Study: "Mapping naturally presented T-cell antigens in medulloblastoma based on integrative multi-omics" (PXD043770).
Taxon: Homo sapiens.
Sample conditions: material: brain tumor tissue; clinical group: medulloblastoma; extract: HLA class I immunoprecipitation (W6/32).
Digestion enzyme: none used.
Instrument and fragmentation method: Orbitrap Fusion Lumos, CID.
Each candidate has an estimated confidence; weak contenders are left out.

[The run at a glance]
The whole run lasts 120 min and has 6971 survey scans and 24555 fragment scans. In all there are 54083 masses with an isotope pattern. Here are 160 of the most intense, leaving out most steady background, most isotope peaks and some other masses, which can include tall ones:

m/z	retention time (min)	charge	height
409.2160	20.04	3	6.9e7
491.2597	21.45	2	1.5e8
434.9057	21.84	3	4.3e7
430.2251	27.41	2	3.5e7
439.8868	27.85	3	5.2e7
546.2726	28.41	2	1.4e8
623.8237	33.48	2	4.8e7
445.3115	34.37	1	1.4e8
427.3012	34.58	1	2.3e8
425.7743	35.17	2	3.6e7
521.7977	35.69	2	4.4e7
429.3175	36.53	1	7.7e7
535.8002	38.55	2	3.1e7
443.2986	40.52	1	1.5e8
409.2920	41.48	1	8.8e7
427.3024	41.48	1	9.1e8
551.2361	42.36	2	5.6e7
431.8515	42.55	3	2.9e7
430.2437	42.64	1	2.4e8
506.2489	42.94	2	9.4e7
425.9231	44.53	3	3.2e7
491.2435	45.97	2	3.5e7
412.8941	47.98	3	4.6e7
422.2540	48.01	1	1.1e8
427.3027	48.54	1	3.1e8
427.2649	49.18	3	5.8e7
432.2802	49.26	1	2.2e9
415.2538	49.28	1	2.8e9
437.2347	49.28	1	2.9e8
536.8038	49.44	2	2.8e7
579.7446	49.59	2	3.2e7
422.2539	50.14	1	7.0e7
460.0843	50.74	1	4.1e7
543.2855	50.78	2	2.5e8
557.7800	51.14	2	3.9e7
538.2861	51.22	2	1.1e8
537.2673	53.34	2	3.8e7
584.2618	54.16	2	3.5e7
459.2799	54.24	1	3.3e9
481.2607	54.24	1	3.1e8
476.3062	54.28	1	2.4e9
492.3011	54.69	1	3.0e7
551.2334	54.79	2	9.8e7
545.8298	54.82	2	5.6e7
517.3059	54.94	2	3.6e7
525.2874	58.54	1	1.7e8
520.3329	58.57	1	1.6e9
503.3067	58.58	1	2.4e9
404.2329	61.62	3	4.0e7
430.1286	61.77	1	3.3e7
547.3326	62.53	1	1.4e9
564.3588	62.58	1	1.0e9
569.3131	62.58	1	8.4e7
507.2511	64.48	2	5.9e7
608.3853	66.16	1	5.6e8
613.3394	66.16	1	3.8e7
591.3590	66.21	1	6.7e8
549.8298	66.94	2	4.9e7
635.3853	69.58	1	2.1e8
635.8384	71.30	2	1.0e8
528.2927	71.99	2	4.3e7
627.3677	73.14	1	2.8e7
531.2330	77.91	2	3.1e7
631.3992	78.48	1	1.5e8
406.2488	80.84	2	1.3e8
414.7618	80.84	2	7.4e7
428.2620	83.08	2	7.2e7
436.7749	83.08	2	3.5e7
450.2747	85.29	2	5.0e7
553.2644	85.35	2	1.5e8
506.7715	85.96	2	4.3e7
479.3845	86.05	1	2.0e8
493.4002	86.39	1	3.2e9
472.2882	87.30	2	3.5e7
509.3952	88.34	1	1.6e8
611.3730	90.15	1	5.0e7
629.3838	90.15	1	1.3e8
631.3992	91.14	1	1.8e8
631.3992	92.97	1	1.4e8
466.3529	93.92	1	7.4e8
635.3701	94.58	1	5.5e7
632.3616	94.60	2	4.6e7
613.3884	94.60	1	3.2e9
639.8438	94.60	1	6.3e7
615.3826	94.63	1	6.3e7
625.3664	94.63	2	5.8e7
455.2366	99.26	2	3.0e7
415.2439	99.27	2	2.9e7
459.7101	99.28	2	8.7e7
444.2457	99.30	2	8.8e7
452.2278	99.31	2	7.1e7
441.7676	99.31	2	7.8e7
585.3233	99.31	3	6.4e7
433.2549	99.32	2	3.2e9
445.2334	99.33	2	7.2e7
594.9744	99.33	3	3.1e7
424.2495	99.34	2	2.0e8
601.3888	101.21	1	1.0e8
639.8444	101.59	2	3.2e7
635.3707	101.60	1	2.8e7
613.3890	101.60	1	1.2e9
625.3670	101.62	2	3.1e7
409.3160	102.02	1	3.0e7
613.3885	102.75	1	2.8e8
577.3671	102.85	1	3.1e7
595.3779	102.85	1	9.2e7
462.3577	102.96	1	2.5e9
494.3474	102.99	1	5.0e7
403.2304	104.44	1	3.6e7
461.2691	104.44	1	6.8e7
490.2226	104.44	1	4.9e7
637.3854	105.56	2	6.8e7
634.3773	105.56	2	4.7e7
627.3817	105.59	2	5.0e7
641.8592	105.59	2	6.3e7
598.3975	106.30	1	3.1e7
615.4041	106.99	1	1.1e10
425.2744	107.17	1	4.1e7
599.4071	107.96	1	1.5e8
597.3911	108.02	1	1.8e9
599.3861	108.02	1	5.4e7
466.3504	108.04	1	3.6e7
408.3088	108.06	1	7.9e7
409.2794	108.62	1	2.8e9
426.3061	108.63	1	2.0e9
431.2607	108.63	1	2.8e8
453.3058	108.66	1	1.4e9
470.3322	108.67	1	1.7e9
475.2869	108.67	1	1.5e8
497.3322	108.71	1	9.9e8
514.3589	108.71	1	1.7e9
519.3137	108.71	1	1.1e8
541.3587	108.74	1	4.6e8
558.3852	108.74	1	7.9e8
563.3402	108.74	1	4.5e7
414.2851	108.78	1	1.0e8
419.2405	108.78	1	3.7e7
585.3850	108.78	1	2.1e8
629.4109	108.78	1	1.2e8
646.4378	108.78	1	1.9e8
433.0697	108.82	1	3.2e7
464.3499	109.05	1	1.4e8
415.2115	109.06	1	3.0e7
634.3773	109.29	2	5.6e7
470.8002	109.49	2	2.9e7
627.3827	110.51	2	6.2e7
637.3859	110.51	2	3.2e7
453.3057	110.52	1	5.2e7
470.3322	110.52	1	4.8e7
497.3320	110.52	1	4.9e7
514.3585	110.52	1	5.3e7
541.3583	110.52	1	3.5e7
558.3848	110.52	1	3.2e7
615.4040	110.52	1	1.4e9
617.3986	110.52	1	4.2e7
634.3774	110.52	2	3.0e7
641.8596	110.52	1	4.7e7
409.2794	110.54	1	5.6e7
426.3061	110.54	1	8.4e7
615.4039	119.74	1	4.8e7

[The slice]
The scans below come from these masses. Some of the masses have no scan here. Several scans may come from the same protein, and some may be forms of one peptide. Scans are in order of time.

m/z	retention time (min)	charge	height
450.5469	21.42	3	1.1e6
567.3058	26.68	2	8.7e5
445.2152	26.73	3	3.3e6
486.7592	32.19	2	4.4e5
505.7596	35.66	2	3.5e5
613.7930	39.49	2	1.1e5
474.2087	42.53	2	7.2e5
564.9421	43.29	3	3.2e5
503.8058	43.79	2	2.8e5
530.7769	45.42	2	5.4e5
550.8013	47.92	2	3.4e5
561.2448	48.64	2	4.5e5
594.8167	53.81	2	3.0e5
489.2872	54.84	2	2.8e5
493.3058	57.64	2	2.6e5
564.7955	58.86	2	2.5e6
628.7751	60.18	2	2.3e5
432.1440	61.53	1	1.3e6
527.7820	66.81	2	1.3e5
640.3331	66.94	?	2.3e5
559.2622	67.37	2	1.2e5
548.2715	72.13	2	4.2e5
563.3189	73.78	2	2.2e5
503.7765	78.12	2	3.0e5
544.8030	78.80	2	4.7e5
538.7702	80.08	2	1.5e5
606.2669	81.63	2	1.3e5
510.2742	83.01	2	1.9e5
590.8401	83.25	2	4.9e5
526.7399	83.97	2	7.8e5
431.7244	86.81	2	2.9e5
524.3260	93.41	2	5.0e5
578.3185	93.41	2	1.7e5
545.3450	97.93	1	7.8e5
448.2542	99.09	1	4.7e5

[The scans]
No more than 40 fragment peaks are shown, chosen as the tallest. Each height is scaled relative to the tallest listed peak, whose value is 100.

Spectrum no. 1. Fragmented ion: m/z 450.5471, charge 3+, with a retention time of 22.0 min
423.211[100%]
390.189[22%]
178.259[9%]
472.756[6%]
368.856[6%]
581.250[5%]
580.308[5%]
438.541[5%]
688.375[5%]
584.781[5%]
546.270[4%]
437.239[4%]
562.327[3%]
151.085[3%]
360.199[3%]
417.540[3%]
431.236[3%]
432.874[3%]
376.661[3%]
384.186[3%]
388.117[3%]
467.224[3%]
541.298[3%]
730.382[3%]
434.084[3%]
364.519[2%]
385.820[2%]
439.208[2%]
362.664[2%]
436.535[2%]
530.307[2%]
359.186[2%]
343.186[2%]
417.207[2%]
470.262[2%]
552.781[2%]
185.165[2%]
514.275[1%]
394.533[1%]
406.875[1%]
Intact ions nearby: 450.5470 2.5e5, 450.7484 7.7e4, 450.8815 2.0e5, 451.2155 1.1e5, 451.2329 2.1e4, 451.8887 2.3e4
Fragment ions:
ion	m/z
y5++	359.186
y8+++	364.519
b6-H2O++	376.661
b3-H2O+	388.117
y6++	437.239
y3+	467.224
y7++	472.756
y8-CH4SO++	514.275
y8++	546.270
y4+	580.308
b9++	584.781
First choice: EEM(+15.99)ARHLREY (90%)

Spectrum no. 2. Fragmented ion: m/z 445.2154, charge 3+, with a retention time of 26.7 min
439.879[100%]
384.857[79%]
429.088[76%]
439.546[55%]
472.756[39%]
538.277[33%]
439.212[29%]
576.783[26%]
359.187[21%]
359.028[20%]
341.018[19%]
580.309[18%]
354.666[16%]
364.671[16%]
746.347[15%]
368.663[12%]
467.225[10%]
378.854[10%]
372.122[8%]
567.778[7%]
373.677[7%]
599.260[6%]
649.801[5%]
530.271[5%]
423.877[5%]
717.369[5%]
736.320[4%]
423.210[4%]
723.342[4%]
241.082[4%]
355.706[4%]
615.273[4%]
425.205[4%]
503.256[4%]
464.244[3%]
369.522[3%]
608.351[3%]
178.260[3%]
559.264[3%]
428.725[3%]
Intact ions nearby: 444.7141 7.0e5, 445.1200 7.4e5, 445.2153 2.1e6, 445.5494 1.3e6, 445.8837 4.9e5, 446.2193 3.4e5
Compared with scan 1, this peptide measures about 16.00 Da lighter. The peaks in common include scan 1's y3+, y4+, y5++ and y7++. Moved by the same mass, divided by the ion's charge: scan 1's b9++ to 576.783, y8++ to 538.277.
Fragment ions:
ion	m/z
b2-H2O+	241.082
y5++	359.187
b6-H2O++	368.663
b3-H2O+	372.122
b7-H2O++	425.205
y6-NH3++	428.725
parent-H2O+++	439.212
y7-NH3++	464.244
y3+	467.225
y7++	472.756
b8-H2O++	503.256
y8++	538.277
b9-H2O++	567.778
b9++	576.783
y4+	580.309
b5-H2O+	599.260
y5+	717.369
b6-H2O+	736.320
First choice: EEMARHLREY (99%)

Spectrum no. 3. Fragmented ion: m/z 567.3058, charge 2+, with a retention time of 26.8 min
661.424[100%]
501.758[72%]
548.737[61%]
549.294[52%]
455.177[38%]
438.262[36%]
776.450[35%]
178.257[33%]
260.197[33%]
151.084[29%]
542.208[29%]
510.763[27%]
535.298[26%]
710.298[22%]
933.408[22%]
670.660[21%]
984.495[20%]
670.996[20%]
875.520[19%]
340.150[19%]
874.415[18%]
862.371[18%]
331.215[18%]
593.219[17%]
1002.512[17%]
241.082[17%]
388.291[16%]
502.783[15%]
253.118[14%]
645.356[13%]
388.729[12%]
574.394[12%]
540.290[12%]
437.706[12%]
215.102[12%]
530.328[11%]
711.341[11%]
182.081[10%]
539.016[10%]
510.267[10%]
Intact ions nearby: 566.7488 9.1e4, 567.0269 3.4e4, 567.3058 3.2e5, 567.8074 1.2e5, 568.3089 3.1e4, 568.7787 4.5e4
Fragment ions:
ion	m/z
VD internal	215.102
b2-H2O+	241.082
y2+	260.197
y6++	331.215
b3-H2O+	340.150
y3+	388.291
y7++	388.729
b8++	437.706
y8++	438.262
b4-H2O+	455.177
b9++	501.758
y9++	502.783
b5-H2O+	542.208
y5+	574.394
y6+	661.424
y7+	776.450
b8+	874.415
y8+	875.520
b9-H2O+	984.495
b9+	1002.512
First choice: EEVDSSVKKI (99%)

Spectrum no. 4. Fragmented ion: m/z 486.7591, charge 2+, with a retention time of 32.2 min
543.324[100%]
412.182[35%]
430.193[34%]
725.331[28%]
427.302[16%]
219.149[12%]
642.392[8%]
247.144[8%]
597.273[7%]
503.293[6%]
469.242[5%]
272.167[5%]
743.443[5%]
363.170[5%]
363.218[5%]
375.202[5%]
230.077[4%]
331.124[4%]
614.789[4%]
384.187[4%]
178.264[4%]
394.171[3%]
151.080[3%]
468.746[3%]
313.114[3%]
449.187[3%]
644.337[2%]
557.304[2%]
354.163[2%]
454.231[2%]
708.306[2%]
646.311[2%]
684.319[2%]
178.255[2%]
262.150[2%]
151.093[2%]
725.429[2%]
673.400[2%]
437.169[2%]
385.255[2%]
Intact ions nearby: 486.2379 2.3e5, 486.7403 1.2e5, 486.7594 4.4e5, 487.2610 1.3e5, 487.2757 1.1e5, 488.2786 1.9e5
Fragment ions:
ion	m/z
b2+	230.077
y2+	262.150
y5++	272.167
b3-H2O+	313.114
b3+	331.124
y7-H2O++	363.218
b4-H2O+	412.182
b4+	430.193
y5+	543.324
y6+	642.392
y7-H2O+	725.429
y7+	743.443
First choice: DNTVPLASR (99%)

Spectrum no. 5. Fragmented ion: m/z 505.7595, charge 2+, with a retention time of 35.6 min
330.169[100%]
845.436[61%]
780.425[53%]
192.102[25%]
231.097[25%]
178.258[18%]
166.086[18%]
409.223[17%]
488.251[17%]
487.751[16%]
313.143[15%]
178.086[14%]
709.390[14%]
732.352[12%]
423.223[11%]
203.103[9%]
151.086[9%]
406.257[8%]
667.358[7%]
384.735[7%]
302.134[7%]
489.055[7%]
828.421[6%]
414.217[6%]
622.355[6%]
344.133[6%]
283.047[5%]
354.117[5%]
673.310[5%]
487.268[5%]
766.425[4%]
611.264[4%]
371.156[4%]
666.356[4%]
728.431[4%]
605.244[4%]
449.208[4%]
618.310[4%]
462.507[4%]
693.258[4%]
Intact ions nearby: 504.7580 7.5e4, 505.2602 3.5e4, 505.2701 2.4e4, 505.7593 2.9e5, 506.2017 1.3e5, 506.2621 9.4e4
Fragment ions:
ion	m/z
y1+	166.086
a2+	203.103
b2+	231.097
b3+	302.134
b4-H2O+	371.156
b8-H2O++	414.217
b8++	423.223
b6+	618.310
y5+	622.355
y6+	709.390
b7+	732.352
y7+	780.425
b8+	845.436
First choice: TEASTKNIF (99%)

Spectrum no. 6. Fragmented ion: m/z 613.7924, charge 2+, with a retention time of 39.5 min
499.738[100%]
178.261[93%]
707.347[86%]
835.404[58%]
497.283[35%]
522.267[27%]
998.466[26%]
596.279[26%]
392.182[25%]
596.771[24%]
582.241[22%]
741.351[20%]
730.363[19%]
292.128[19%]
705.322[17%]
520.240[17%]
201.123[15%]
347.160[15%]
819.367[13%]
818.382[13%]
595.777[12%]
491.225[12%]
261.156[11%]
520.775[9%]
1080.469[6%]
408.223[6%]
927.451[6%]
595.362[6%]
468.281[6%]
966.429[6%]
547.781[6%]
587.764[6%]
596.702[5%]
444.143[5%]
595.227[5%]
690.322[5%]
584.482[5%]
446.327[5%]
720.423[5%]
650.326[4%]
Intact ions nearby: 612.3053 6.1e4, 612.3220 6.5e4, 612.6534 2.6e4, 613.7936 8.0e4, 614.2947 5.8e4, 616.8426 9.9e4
Fragment ions:
ion	m/z
a2+	201.123
y2+	261.156
YQ internal	292.128
b3+	392.182
y3+	408.223
y8-NH3++	491.225
y8++	499.738
b4+	520.240
y4+	522.267
y5+	650.326
y6-NH3+	690.322
b6+	705.322
y6+	707.347
y7-NH3+	818.382
b7+	819.367
y7+	835.404
b8+	966.429
y8+	998.466
b9+	1080.469
First choice: DLYQGQNFNK (99%)

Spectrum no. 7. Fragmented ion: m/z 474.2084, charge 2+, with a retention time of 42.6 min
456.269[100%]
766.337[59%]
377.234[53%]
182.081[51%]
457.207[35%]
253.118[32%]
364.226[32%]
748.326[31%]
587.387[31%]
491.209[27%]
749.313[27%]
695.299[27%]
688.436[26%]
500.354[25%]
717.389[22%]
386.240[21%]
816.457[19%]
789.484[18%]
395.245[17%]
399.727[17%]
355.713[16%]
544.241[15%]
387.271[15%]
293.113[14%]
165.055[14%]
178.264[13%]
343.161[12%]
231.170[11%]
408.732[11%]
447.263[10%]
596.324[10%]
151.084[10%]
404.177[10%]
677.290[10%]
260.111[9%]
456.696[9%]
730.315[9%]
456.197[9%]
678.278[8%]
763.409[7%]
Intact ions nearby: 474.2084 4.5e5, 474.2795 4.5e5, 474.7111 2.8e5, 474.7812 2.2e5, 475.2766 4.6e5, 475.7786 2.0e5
Fragment ions:
ion	m/z
y1+	182.081
y2+	253.118
b4+	404.177
y4+	457.207
b5+	491.209
y5+	544.241
b7-H2O+	677.290
b7-NH3+	678.278
b7+	695.299
b8-H2O+	748.326
b8-NH3+	749.313
b8+	766.337
First choice: STTNSGFAY (99%)
Probably mixed in: SATTSLRVL, charge 2, m/z 474.28; its peaks: y2+ 231.170, y3+ 387.271, y4+ 500.354, y5+ 587.387, y6+ 688.436, b7+ 717.389, y7+ 789.484, b8+ 816.457

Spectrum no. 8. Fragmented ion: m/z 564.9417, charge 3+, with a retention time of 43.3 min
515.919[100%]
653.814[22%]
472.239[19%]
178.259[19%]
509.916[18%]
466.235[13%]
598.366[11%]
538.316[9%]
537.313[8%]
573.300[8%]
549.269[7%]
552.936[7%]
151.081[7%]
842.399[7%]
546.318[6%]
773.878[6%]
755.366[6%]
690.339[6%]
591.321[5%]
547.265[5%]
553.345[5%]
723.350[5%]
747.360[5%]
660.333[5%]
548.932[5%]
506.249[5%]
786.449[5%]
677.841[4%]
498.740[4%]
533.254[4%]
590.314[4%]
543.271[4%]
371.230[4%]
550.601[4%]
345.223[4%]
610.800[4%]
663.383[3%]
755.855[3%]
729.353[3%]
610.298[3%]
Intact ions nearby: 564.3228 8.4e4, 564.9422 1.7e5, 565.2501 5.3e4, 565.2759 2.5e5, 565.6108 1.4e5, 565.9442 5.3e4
Fragment ions:
ion	m/z
b5+	573.300
y4-H2O+	591.321
y10++	610.298
y10++ isotope	610.800
y11++	653.814
b6+	660.333
b12-NH3++	690.339
y12-NH3++	723.350
b7-H2O+	729.353
b7+	747.360
y5-NH3+	755.366
b13-NH3++	755.855
y13-NH3++	773.878
y6-NH3+	842.399
First choice: (+42.01)-STRSVSSSSYRRMF (90%)

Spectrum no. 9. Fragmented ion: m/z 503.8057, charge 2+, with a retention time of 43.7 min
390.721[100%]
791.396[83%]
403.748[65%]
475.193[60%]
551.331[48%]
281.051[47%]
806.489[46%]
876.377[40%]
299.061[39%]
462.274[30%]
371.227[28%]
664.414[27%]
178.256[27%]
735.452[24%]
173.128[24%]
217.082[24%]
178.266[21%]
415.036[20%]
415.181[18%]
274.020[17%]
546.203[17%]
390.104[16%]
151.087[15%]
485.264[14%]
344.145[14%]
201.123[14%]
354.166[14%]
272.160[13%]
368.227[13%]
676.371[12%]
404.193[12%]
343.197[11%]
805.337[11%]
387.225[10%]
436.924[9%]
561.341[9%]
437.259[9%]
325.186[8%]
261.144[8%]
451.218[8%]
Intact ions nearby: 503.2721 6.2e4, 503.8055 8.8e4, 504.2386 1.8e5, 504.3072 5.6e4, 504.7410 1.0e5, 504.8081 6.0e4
Fragment ions:
ion	m/z
a2+	173.128
b2+	201.123
b3+	272.160
b4-H2O+	325.186
b4+	343.197
y6++	368.227
y7++	403.748
y4+	551.331
y5+	664.414
y6+	735.452
y7+	806.489
First choice: SIAALFTKR (99%)

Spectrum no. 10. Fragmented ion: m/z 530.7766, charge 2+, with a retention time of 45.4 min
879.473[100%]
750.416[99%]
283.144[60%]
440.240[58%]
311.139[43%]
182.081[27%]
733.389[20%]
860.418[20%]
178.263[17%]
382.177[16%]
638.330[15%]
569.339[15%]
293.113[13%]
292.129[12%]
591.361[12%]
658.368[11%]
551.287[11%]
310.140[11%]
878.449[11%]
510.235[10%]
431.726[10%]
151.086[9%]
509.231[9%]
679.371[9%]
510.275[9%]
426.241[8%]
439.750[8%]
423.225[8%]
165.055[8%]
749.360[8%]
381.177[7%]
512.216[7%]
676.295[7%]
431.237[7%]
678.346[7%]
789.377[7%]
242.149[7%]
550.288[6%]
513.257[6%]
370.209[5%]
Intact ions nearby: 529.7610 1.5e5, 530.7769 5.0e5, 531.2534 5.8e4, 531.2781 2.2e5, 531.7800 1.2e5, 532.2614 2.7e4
Fragment ions:
ion	m/z
y1+	182.081
LQ internal	242.149
a2+	283.144
y2-H2O+	292.129
y2-NH3+	293.113
y2+	310.140
b2+	311.139
GALQ internal	370.209
b3+	382.177
y3+	423.225
b8-H2O++	431.237
b8-NH3++	431.726
b8++	440.240
b4+	510.275
y5+	551.287
b6+	638.330
y7+	750.416
b8+	879.473
First choice: FYAKGALQY (99%)

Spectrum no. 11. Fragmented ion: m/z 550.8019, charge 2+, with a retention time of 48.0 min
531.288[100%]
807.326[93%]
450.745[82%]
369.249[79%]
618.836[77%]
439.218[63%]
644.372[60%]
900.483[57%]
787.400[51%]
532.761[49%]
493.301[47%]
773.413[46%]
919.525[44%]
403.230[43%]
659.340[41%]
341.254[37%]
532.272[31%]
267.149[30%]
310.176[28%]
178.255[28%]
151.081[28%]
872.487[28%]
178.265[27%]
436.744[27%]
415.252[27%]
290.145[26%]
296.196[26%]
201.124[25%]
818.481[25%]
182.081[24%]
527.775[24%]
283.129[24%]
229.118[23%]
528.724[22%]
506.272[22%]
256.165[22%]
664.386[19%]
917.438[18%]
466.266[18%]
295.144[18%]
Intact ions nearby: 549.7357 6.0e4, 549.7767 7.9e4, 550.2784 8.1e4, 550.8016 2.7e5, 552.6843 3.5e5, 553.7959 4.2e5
Fragment ions:
ion	m/z
y1+	182.081
b2+	201.124
y2+	283.129
b3-H2O+	296.196
y7++	450.745
y5+	659.340
y6+	787.400
b7+	818.481
y7+	900.483
b8+	919.525
First choice: VTIQKTFTY (95%)
Probably mixed in: EVVEIQIDR, charge 2, m/z 550.80; its peaks: b2+ 229.118, y2+ 290.145, y3+ 403.230, y4+ 531.288, y5+ 644.372, y6+ 773.413, y7+ 872.487

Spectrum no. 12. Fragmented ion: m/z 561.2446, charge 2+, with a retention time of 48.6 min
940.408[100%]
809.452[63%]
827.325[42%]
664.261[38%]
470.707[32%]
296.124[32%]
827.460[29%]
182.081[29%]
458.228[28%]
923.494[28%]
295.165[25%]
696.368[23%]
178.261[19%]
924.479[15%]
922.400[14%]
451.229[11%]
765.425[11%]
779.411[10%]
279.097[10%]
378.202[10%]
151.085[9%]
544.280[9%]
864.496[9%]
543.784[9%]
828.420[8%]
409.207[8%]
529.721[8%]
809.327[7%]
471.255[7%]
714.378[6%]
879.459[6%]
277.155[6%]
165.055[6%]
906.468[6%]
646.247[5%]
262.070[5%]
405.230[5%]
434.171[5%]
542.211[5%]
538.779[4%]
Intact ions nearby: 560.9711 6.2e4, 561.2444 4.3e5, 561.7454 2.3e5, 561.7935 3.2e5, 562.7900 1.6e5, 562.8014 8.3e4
Fragment ions:
ion	m/z
y1+	182.081
y2-H2O+	277.155
y2+	295.165
TYL internal	378.202
b4+	434.171
y3+	458.228
b6-H2O+	646.247
b6+	664.261
b7+	827.325
b8-H2O+	922.400
b8+	940.408
First choice: AM(+15.99)SQETYLY (99%)
Probably mixed in: EEVSRIINY, charge 2, m/z 561.79; its peaks: y2+ 296.124, y3+ 409.207, b6+ 714.378, y6+ 765.425, b7+ 827.460, y7+ 864.496

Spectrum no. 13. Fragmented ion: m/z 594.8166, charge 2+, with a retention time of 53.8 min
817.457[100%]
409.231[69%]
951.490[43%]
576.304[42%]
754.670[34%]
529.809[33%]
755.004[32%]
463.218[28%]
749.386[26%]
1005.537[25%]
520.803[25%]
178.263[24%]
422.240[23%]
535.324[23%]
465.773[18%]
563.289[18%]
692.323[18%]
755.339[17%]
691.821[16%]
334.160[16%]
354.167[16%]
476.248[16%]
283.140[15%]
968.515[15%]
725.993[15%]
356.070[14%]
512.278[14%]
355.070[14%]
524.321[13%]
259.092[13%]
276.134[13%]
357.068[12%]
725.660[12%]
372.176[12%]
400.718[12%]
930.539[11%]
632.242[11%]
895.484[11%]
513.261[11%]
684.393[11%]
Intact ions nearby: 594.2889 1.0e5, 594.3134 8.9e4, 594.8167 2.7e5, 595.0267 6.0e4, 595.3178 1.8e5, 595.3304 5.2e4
Fragment ions:
ion	m/z
b2+	259.092
y2-H2O+	276.134
PGQ internal	283.140
b3-H2O+	354.167
b3+	372.176
y7-NH3++	400.718
y7++	409.231
y3+	422.240
y8++	465.773
b9++	512.278
PGQLK internal	524.321
y4+	535.324
b7-H2O+	749.386
y7+	817.457
b8+	895.484
y8+	930.539
b9-H2O+	1005.537
First choice: EELPGQLKQF (99%)

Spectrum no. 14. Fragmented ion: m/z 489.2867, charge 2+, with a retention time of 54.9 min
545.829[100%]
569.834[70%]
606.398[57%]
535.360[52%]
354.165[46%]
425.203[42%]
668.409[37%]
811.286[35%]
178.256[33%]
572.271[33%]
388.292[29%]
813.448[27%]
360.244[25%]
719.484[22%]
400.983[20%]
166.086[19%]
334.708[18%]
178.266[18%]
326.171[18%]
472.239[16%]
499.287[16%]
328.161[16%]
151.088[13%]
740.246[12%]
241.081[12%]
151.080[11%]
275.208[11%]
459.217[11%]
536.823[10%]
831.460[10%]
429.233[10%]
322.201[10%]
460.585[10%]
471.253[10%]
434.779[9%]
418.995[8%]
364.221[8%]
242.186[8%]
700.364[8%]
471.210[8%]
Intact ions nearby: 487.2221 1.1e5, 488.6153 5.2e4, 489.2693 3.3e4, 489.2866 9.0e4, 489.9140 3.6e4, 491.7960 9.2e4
Fragment ions:
ion	m/z
b2-H2O+	241.081
y2+	275.208
b3-H2O+	354.165
y6++	360.244
y3+	388.292
b4-H2O+	425.203
y4+	535.360
b5-H2O+	572.271
y5+	606.398
y6+	719.484
b7-H2O+	813.448
b7+	831.460
First choice: EEIAFLKK (99%)

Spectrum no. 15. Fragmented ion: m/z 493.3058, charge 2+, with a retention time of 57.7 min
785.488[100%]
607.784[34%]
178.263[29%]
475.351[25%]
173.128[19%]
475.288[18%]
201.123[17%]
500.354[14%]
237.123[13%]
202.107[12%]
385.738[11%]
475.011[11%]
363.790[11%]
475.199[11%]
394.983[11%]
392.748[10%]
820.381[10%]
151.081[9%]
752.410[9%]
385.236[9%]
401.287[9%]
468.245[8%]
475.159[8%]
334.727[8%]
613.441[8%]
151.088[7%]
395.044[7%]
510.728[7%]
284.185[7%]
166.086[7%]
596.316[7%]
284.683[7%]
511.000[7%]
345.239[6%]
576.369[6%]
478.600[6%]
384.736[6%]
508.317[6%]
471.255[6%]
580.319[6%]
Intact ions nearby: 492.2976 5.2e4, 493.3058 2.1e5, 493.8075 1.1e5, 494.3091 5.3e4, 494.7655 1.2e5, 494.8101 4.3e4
Fragment ions:
ion	m/z
a2+	173.128
b2+	201.123
y7-NH3++	384.736
y3+	401.287
b5-H2O+	468.245
y4+	500.354
y5+	613.441
y7+	785.488
First choice: TVGDIVLLR (99%)

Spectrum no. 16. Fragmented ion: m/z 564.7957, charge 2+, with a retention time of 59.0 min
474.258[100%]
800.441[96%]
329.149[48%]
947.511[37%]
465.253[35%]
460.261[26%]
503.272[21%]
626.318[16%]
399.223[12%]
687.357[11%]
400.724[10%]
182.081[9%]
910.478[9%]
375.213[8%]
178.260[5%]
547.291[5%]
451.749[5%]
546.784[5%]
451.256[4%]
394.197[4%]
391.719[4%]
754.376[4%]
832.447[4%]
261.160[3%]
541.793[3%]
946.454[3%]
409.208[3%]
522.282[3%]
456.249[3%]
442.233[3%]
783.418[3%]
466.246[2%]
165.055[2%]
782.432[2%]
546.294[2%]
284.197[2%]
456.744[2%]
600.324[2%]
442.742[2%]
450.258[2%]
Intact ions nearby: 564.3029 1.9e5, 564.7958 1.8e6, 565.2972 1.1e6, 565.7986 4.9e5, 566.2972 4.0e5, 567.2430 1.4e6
Fragment ions:
ion	m/z
y1+	182.081
LF internal	261.160
y2+	329.149
b3+	375.213
b7-H2O++	391.719
b7++	400.724
y3+	442.233
b8-H2O++	465.253
b8++	474.258
b4+	503.272
b5+	600.324
y5+	626.318
b6+	687.357
y6+	754.376
b7-H2O+	782.432
b7-NH3+	783.418
b7+	800.441
y7+	910.478
b8+	947.511
First choice: AFRQPSLFY (99%)

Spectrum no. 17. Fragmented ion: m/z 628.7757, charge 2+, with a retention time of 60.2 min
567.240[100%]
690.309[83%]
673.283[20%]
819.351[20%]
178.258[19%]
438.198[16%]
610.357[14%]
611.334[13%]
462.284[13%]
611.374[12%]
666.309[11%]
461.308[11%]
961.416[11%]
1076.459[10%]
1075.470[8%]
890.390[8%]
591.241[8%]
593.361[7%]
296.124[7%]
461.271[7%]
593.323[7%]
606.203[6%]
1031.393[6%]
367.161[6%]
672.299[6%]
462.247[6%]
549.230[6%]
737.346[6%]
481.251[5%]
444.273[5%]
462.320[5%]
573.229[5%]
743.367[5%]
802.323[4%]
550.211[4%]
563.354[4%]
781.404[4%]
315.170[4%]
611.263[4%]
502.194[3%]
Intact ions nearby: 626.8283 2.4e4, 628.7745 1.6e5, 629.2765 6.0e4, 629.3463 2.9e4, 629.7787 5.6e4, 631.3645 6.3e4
Fragment ions:
ion	m/z
y2+	296.124
y3+	367.161
y4+	438.198
b4-H2O+	502.194
y5-H2O+	549.230
y5-NH3+	550.211
y5+	567.240
b5-H2O+	573.229
b5+	591.241
y6+	666.309
b6-H2O+	672.299
b6-NH3+	673.283
b6+	690.309
y7+	737.346
b7-NH3+	802.323
b7+	819.351
b8+	890.390
b10+	1075.470
First choice: EENFAVEAANY (99%)

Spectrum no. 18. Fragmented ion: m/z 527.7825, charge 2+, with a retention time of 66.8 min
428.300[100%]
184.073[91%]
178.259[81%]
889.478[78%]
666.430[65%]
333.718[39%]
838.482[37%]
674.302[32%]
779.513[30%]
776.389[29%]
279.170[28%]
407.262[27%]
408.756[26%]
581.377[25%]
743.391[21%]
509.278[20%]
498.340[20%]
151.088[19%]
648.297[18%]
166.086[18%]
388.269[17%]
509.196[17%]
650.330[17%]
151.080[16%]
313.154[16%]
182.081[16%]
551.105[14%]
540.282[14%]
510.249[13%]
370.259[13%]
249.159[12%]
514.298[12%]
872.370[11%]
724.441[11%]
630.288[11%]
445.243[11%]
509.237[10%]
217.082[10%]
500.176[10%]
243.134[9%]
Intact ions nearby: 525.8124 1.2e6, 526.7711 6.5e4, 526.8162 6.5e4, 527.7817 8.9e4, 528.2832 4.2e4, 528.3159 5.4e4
Fragment ions:
ion	m/z
y1+	166.086
b2+	217.082
y2+	279.170
y3+	407.262
b8++	445.243
b6-H2O+	630.288
b6+	648.297
y6+	724.441
b7+	776.389
y7+	838.482
b8+	889.478
First choice: SENGFIKIF (99%)

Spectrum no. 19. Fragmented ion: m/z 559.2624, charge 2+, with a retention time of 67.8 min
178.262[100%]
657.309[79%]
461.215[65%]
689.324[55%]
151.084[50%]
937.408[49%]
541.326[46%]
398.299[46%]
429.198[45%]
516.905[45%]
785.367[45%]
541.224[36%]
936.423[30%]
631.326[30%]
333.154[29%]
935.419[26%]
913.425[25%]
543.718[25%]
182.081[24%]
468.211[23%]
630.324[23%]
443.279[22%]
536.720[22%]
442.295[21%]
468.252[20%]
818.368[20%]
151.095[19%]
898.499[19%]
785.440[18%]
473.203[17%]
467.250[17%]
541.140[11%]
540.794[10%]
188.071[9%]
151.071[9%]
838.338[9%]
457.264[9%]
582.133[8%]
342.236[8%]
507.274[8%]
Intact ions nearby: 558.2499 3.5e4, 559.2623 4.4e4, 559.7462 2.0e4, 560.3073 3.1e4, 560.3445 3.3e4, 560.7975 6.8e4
Fragment ions:
ion	m/z
y2+	333.154
b4+	429.198
y3+	461.215
b6+	657.309
y5+	689.324
b7+	785.367
y6+	818.368
b8+	913.425
First choice: GEIEDLQQW (99%)

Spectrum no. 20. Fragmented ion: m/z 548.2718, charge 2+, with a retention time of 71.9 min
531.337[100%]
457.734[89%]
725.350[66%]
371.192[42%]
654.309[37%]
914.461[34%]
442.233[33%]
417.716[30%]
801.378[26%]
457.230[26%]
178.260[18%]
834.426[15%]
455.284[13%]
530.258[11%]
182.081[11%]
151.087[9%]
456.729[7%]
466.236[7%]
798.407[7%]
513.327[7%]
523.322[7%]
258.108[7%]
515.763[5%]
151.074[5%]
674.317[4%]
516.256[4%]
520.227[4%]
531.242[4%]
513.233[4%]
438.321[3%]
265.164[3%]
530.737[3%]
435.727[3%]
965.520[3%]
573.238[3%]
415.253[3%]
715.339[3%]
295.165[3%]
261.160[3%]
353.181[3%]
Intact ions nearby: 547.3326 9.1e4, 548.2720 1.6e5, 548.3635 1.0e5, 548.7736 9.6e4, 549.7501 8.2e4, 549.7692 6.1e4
Fragment ions:
ion	m/z
y1+	182.081
b2+	258.108
y2+	295.165
b3-H2O+	353.181
b3+	371.192
y3+	442.233
b6+	654.309
y6+	725.350
b7+	801.378
b8+	914.461
First choice: QEIPGEFIY (99%)

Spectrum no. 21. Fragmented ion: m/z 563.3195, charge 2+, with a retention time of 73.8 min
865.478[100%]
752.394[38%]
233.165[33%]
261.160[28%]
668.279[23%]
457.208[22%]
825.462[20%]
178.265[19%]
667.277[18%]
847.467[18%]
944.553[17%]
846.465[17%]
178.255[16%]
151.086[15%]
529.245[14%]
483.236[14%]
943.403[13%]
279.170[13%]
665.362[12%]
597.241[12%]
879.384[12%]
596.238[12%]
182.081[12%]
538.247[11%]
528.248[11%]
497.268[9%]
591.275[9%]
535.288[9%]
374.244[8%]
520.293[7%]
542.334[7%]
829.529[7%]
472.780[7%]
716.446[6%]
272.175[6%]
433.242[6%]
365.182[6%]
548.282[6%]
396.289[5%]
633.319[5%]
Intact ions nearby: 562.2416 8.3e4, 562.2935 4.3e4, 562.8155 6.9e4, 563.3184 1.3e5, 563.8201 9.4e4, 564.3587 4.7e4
Fragment ions:
ion	m/z
y1+	182.081
a2+	233.165
b2+	261.160
b3+	374.244
y7++	433.242
b8++	472.780
b5-H2O+	542.334
y4-H2O+	548.282
y5+	665.362
b6+	716.446
y6+	752.394
b7+	829.529
y7-H2O+	847.467
y7+	865.478
b8+	944.553
First choice: FILSVRLDY (99%)
Probably mixed in: GLM(+15.99)DYAFQY, charge 2, m/z 562.24; its peaks: y3+ 457.208, y4+ 528.248, b5+ 596.238, b6+ 667.277

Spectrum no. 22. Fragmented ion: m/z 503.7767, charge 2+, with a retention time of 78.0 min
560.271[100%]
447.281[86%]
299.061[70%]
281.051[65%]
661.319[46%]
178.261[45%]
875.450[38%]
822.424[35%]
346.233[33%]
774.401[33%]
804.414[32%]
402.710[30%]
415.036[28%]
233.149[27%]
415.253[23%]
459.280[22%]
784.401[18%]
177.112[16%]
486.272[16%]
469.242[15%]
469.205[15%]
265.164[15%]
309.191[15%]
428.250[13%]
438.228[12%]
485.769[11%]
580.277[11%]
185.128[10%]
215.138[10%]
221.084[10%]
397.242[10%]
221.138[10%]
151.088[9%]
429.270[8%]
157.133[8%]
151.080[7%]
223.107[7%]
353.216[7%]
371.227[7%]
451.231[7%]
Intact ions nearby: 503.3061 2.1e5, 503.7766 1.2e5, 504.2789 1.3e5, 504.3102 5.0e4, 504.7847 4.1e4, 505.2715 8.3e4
Fragment ions:
ion	m/z
a2+	157.133
b2+	185.128
y2-H2O+	215.138
y2+	233.149
y3+	346.233
y4-H2O+	429.270
y4+	447.281
b5+	560.271
b6+	661.319
b7+	774.401
y7-H2O+	804.414
y7+	822.424
b8+	875.450
First choice: ALPDYTLTL (99%)

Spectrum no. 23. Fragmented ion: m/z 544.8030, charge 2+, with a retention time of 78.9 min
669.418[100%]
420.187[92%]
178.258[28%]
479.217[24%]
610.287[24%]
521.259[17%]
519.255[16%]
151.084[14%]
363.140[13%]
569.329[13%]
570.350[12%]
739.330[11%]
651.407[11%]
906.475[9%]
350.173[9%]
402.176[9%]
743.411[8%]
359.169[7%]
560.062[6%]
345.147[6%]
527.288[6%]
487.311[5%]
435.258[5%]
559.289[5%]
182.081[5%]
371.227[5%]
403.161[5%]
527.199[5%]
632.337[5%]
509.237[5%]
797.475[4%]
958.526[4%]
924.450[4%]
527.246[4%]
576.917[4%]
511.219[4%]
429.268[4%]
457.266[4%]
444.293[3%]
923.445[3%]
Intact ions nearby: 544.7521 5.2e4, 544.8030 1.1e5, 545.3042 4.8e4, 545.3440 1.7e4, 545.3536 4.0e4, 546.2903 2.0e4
Fragment ions:
ion	m/z
y3-H2O+	402.176
y3-NH3+	403.161
y3+	420.187
a4+	429.268
b4+	457.266
y4+	519.255
b5+	570.350
y5+	632.337
b6-H2O+	651.407
b6+	669.418
b7+	797.475
First choice: IETILVQSW (99%)

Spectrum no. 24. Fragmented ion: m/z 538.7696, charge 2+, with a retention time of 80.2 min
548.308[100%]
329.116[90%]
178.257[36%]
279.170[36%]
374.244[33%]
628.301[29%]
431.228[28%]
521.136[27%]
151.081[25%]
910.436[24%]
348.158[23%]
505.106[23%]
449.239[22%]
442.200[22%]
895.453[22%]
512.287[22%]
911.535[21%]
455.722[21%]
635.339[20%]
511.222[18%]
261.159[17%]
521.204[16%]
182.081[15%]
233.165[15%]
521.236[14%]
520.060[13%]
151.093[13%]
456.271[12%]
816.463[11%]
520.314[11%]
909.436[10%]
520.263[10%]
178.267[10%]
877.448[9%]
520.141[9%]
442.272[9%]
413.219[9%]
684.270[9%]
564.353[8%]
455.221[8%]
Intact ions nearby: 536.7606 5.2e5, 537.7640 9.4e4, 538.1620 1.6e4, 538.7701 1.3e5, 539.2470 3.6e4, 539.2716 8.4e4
Fragment ions:
ion	m/z
y1+	182.081
y2+	329.116
SLM(+15.99) internal	348.158
b4-H2O+	431.228
y3+	442.200
b4+	449.239
y4-H2O+	511.222
a5+	520.314
b5+	548.308
y5+	628.301
b6+	635.339
b8-H2O+	877.448
b8+	895.453
First choice: SFTIVSLM(+15.99)Y (95%)

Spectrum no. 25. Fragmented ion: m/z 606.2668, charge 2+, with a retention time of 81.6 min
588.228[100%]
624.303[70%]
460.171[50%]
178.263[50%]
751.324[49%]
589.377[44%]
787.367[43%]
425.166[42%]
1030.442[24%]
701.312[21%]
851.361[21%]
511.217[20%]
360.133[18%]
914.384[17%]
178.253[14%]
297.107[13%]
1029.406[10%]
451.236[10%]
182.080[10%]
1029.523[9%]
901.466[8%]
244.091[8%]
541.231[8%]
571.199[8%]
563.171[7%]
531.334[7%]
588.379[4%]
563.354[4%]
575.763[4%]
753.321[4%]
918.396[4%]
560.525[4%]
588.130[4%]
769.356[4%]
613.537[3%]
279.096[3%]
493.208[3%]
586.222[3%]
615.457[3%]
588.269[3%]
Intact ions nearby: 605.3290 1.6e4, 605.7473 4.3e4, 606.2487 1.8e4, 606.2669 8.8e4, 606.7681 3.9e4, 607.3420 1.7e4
Fragment ions:
ion	m/z
y1+	182.080
NE internal	244.091
y3+	425.166
b4-H2O+	493.208
b4+	511.217
y4-NH3+	571.199
y4+	588.228
b5+	624.303
y5+	701.312
b6-H2O+	769.356
b6+	787.367
b8+	1030.442
First choice: SFFEIYNEY (99%)
Probably mixed in: NNMPFFYDY, charge 2, m/z 605.75; its peaks: y2+ 297.107, b3+ 360.133, y3+ 460.171, b6+ 751.324, y6+ 851.361, b7+ 914.384, b8+ 1029.406

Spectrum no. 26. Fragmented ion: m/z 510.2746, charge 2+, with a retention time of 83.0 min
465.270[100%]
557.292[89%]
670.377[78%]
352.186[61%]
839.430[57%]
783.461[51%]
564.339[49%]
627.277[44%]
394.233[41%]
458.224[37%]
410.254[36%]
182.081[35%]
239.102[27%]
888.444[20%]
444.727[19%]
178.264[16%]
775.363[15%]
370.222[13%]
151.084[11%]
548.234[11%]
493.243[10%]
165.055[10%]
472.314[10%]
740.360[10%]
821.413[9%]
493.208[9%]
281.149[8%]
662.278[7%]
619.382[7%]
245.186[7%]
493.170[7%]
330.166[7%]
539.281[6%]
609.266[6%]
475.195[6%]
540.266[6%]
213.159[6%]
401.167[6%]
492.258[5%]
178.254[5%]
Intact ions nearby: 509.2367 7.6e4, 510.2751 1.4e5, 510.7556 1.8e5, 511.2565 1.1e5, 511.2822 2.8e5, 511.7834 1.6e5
Fragment ions:
ion	m/z
y2+	245.186
b4+	401.167
y4+	472.314
b5+	548.234
y5+	619.382
b6+	662.278
b7+	775.363
b8+	888.444
First choice: AEAEFNILL (80%); else DVDAFNLLL (5%)
Probably mixed in: STFSGFLVY, charge 2, m/z 510.76; its peaks: y1+ 182.081, y2+ 281.149, y3+ 394.233, b6+ 627.277, b7+ 740.360, b8+ 839.430

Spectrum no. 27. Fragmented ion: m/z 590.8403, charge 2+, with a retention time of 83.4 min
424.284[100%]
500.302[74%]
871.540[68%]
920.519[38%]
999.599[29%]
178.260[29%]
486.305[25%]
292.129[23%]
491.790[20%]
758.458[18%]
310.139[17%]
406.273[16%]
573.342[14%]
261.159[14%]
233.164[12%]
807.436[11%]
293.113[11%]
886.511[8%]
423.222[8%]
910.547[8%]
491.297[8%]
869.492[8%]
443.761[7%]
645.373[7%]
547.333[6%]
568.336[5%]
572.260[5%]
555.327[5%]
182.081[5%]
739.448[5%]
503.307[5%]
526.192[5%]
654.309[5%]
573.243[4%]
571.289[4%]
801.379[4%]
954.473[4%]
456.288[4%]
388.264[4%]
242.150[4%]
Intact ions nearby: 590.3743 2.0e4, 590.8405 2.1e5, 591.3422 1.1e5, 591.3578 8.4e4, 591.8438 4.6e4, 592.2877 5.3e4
Fragment ions:
ion	m/z
y1+	182.081
a2+	233.164
LQ internal	242.150
b2+	261.159
y2-H2O+	292.129
y2-NH3+	293.113
y2+	310.139
y3+	423.222
b8-H2O++	491.297
b8-NH3++	491.790
b8++	500.302
b5+	645.373
b6+	758.458
y6+	807.436
b7+	871.540
y7+	920.519
b8+	999.599
First choice: FLLDRLLQY (99%)

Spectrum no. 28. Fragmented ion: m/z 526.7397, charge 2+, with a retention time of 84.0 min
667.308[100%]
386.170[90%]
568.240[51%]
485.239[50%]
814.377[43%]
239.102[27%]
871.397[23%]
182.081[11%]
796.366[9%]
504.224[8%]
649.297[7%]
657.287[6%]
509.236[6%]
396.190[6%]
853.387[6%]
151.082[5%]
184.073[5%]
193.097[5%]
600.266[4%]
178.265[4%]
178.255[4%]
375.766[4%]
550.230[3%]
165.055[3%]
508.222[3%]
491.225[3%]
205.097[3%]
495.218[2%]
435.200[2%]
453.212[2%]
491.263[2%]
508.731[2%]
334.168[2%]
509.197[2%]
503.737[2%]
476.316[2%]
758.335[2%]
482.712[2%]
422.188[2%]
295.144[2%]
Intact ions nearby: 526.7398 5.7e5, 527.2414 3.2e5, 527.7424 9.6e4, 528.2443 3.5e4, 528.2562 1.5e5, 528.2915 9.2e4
Fragment ions:
ion	m/z
y1+	182.081
FG internal	205.097
y2+	239.102
b2+	295.144
y3+	386.170
b3+	396.190
b4-H2O+	435.200
b4+	453.212
y4+	485.239
b5-H2O+	550.230
b5+	568.240
y5+	600.266
b6-H2O+	649.297
y6+	657.287
b6+	667.308
y7+	758.335
b7-H2O+	796.366
b7+	814.377
b8-H2O+	853.387
b8+	871.397
First choice: FFTGDVFGY (99%)

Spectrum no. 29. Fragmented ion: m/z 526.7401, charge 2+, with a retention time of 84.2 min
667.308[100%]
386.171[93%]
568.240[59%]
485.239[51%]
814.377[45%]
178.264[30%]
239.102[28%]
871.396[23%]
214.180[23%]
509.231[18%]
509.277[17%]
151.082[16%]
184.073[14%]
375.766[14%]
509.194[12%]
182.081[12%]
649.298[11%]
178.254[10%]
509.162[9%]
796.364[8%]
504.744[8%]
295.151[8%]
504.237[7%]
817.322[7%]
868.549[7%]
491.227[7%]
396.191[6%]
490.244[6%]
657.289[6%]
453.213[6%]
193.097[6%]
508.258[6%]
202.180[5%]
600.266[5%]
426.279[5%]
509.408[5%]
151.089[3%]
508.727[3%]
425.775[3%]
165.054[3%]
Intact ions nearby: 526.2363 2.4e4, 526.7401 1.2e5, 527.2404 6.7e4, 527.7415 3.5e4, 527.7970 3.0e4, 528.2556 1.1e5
The same precursor as scan 28 and at about the same time. Recurring here: that scan's b7+, b8+, y1+, y2+, y3+, y4+, y5+ and y6+.
Fragment ions:
ion	m/z
y1+	182.081
y2+	239.102
y3+	386.171
b3+	396.191
b4+	453.213
y4+	485.239
b5+	568.240
y5+	600.266
b6-H2O+	649.298
y6+	657.289
b6+	667.308
b7-H2O+	796.364
b7+	814.377
b8+	871.396
First choice: FFTGDVFGY (99%)

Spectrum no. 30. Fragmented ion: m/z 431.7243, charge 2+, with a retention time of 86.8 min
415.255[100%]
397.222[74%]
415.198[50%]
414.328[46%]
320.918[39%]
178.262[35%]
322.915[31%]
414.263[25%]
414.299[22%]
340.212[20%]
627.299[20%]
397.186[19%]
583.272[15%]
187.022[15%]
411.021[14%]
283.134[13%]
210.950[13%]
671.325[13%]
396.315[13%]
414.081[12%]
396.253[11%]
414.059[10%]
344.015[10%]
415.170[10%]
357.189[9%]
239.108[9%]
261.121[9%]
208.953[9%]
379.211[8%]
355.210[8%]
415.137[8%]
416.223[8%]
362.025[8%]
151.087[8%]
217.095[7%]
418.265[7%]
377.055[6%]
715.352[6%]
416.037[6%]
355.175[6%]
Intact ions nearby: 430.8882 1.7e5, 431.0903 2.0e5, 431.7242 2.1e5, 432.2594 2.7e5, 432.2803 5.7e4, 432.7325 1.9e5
Fragment ions: no ion series assigned
First choice: no confident match

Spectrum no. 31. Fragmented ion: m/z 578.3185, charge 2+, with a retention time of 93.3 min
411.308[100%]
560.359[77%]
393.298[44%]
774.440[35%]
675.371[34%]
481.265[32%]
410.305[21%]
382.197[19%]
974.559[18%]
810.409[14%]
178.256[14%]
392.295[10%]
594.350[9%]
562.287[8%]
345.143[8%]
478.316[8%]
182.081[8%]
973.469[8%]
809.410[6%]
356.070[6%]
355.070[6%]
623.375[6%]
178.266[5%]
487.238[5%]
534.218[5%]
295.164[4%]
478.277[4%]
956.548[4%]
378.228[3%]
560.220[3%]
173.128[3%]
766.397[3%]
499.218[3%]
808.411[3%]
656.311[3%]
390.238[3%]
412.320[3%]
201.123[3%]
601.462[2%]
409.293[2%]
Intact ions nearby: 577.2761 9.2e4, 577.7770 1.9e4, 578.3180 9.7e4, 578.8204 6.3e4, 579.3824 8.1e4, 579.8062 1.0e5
Fragment ions:
ion	m/z
y1+	182.081
y2+	295.164
y3+	382.197
b3+	390.238
y4+	481.265
b5+	562.287
y5+	594.350
b6+	675.371
y7+	766.397
b7+	774.440
b9-H2O+	956.548
b9+	974.559
First choice: LYIGDIVSLY (99%)

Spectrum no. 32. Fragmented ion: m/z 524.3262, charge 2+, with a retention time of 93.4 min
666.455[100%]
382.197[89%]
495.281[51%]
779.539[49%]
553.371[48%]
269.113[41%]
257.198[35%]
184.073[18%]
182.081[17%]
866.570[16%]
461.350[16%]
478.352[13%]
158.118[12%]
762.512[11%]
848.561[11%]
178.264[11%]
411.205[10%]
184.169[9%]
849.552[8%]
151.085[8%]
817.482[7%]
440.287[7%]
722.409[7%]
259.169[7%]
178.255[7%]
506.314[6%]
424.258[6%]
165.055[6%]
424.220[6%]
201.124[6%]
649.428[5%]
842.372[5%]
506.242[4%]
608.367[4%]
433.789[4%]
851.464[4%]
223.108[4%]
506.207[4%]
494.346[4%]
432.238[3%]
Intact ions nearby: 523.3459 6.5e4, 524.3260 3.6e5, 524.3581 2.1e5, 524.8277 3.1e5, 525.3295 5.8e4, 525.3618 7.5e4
Fragment ions:
ion	m/z
y1+	182.081
LS internal	201.124
y2+	269.113
y3+	382.197
b4+	440.287
y4+	495.281
b5+	553.371
y5+	608.367
b6-NH3+	649.428
b6+	666.455
y6+	722.409
b7-NH3+	762.512
b7+	779.539
y7-H2O+	817.482
b8-H2O+	848.561
b8-NH3+	849.552
b8+	866.570
First choice: IVINLLLSY (98%)

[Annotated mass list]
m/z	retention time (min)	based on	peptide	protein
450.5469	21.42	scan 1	EEM(+15.99)ARHLREY	VIM (or a close relative)
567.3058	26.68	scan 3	EEVDSSVKKI	SPATS2L
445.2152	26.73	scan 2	EEMARHLREY	VIM (or a close relative)
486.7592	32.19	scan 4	DNTVPLASR	MTMR3
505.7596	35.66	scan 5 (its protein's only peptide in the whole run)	TEASTKNIF	CDK5RAP3 (rests on one peptide)
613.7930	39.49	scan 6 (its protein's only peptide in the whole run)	DLYQGQNFNK	ARHGEF7 (rests on one peptide)
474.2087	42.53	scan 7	STTNSGFAY	NUP98
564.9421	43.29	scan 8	(+42.01)-STRSVSSSSYRRMF	VIM
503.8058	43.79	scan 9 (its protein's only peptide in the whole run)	SIAALFTKR	ITPR3 (rests on one peptide)
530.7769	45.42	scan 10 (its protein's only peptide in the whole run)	FYAKGALQY	KPNB1 (rests on one peptide)
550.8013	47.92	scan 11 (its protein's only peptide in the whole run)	VTIQKTFTY	TRPM3 (rests on one peptide)
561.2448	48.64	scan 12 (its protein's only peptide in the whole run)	AM(+15.99)SQETYLY	VPS35L (rests on one peptide)
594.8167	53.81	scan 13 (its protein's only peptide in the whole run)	EELPGQLKQF	GSTM3 (rests on one peptide)
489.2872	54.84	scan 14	EEIAFLKK	VIM (or a close relative)
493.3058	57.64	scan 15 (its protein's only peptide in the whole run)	TVGDIVLLR	MRPS17 (rests on one peptide)
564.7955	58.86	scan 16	AFRQPSLFY	MAP3K5
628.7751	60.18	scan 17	EENFAVEAANY	VIM
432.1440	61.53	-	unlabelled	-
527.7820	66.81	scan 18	SENGFIKIF	MAP3K5
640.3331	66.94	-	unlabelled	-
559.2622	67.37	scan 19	GEIEDLQQW	DST
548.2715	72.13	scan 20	QEIPGEFIY	STK17A
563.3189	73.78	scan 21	FILSVRLDY	ITPR2
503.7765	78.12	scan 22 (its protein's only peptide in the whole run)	ALPDYTLTL	NLGN3 (rests on one peptide)
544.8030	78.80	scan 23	IETILVQSW	NAMPT
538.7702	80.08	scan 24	SFTIVSLM(+15.99)Y	PTDSS1
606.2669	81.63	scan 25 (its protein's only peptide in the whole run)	SFFEIYNEY	KIF20B (rests on one peptide)
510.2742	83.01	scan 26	AEAEFNILL (uncertain)	NAMPT, if the peptide is right
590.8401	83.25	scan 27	FLLDRLLQY	INO80E
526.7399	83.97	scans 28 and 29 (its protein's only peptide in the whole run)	FFTGDVFGY	SAE1 (rests on one peptide)
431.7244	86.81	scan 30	unlabelled	-
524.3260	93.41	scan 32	IVINLLLSY	MAP3K5
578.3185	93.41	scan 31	LYIGDIVSLY	ITPR2
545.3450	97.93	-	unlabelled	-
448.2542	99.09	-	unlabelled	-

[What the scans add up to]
- Scans 1, 2, 8, 14 and 17: 4 peptides of Vimentin (VIM, P08670). These scans cover residues 2-15, 229-236, 348-358 and 374-383 of its 466 residues. 2 of the peptides could also come from a close relative.
- Scans 16, 18 and 32: 3 peptides of Mitogen-activated protein kinase kinase kinase 5 (MAP3K5, Q99683). These scans cover residues 159-167, 313-321 and 745-753 of its 1374 residues.
- Scans 21 and 31: 2 peptides of Inositol 1,4,5-trisphosphate-gated calcium channel ITPR2 (ITPR2, Q14571). These scans cover residues 9-18 and 979-987 of its 2701 residues.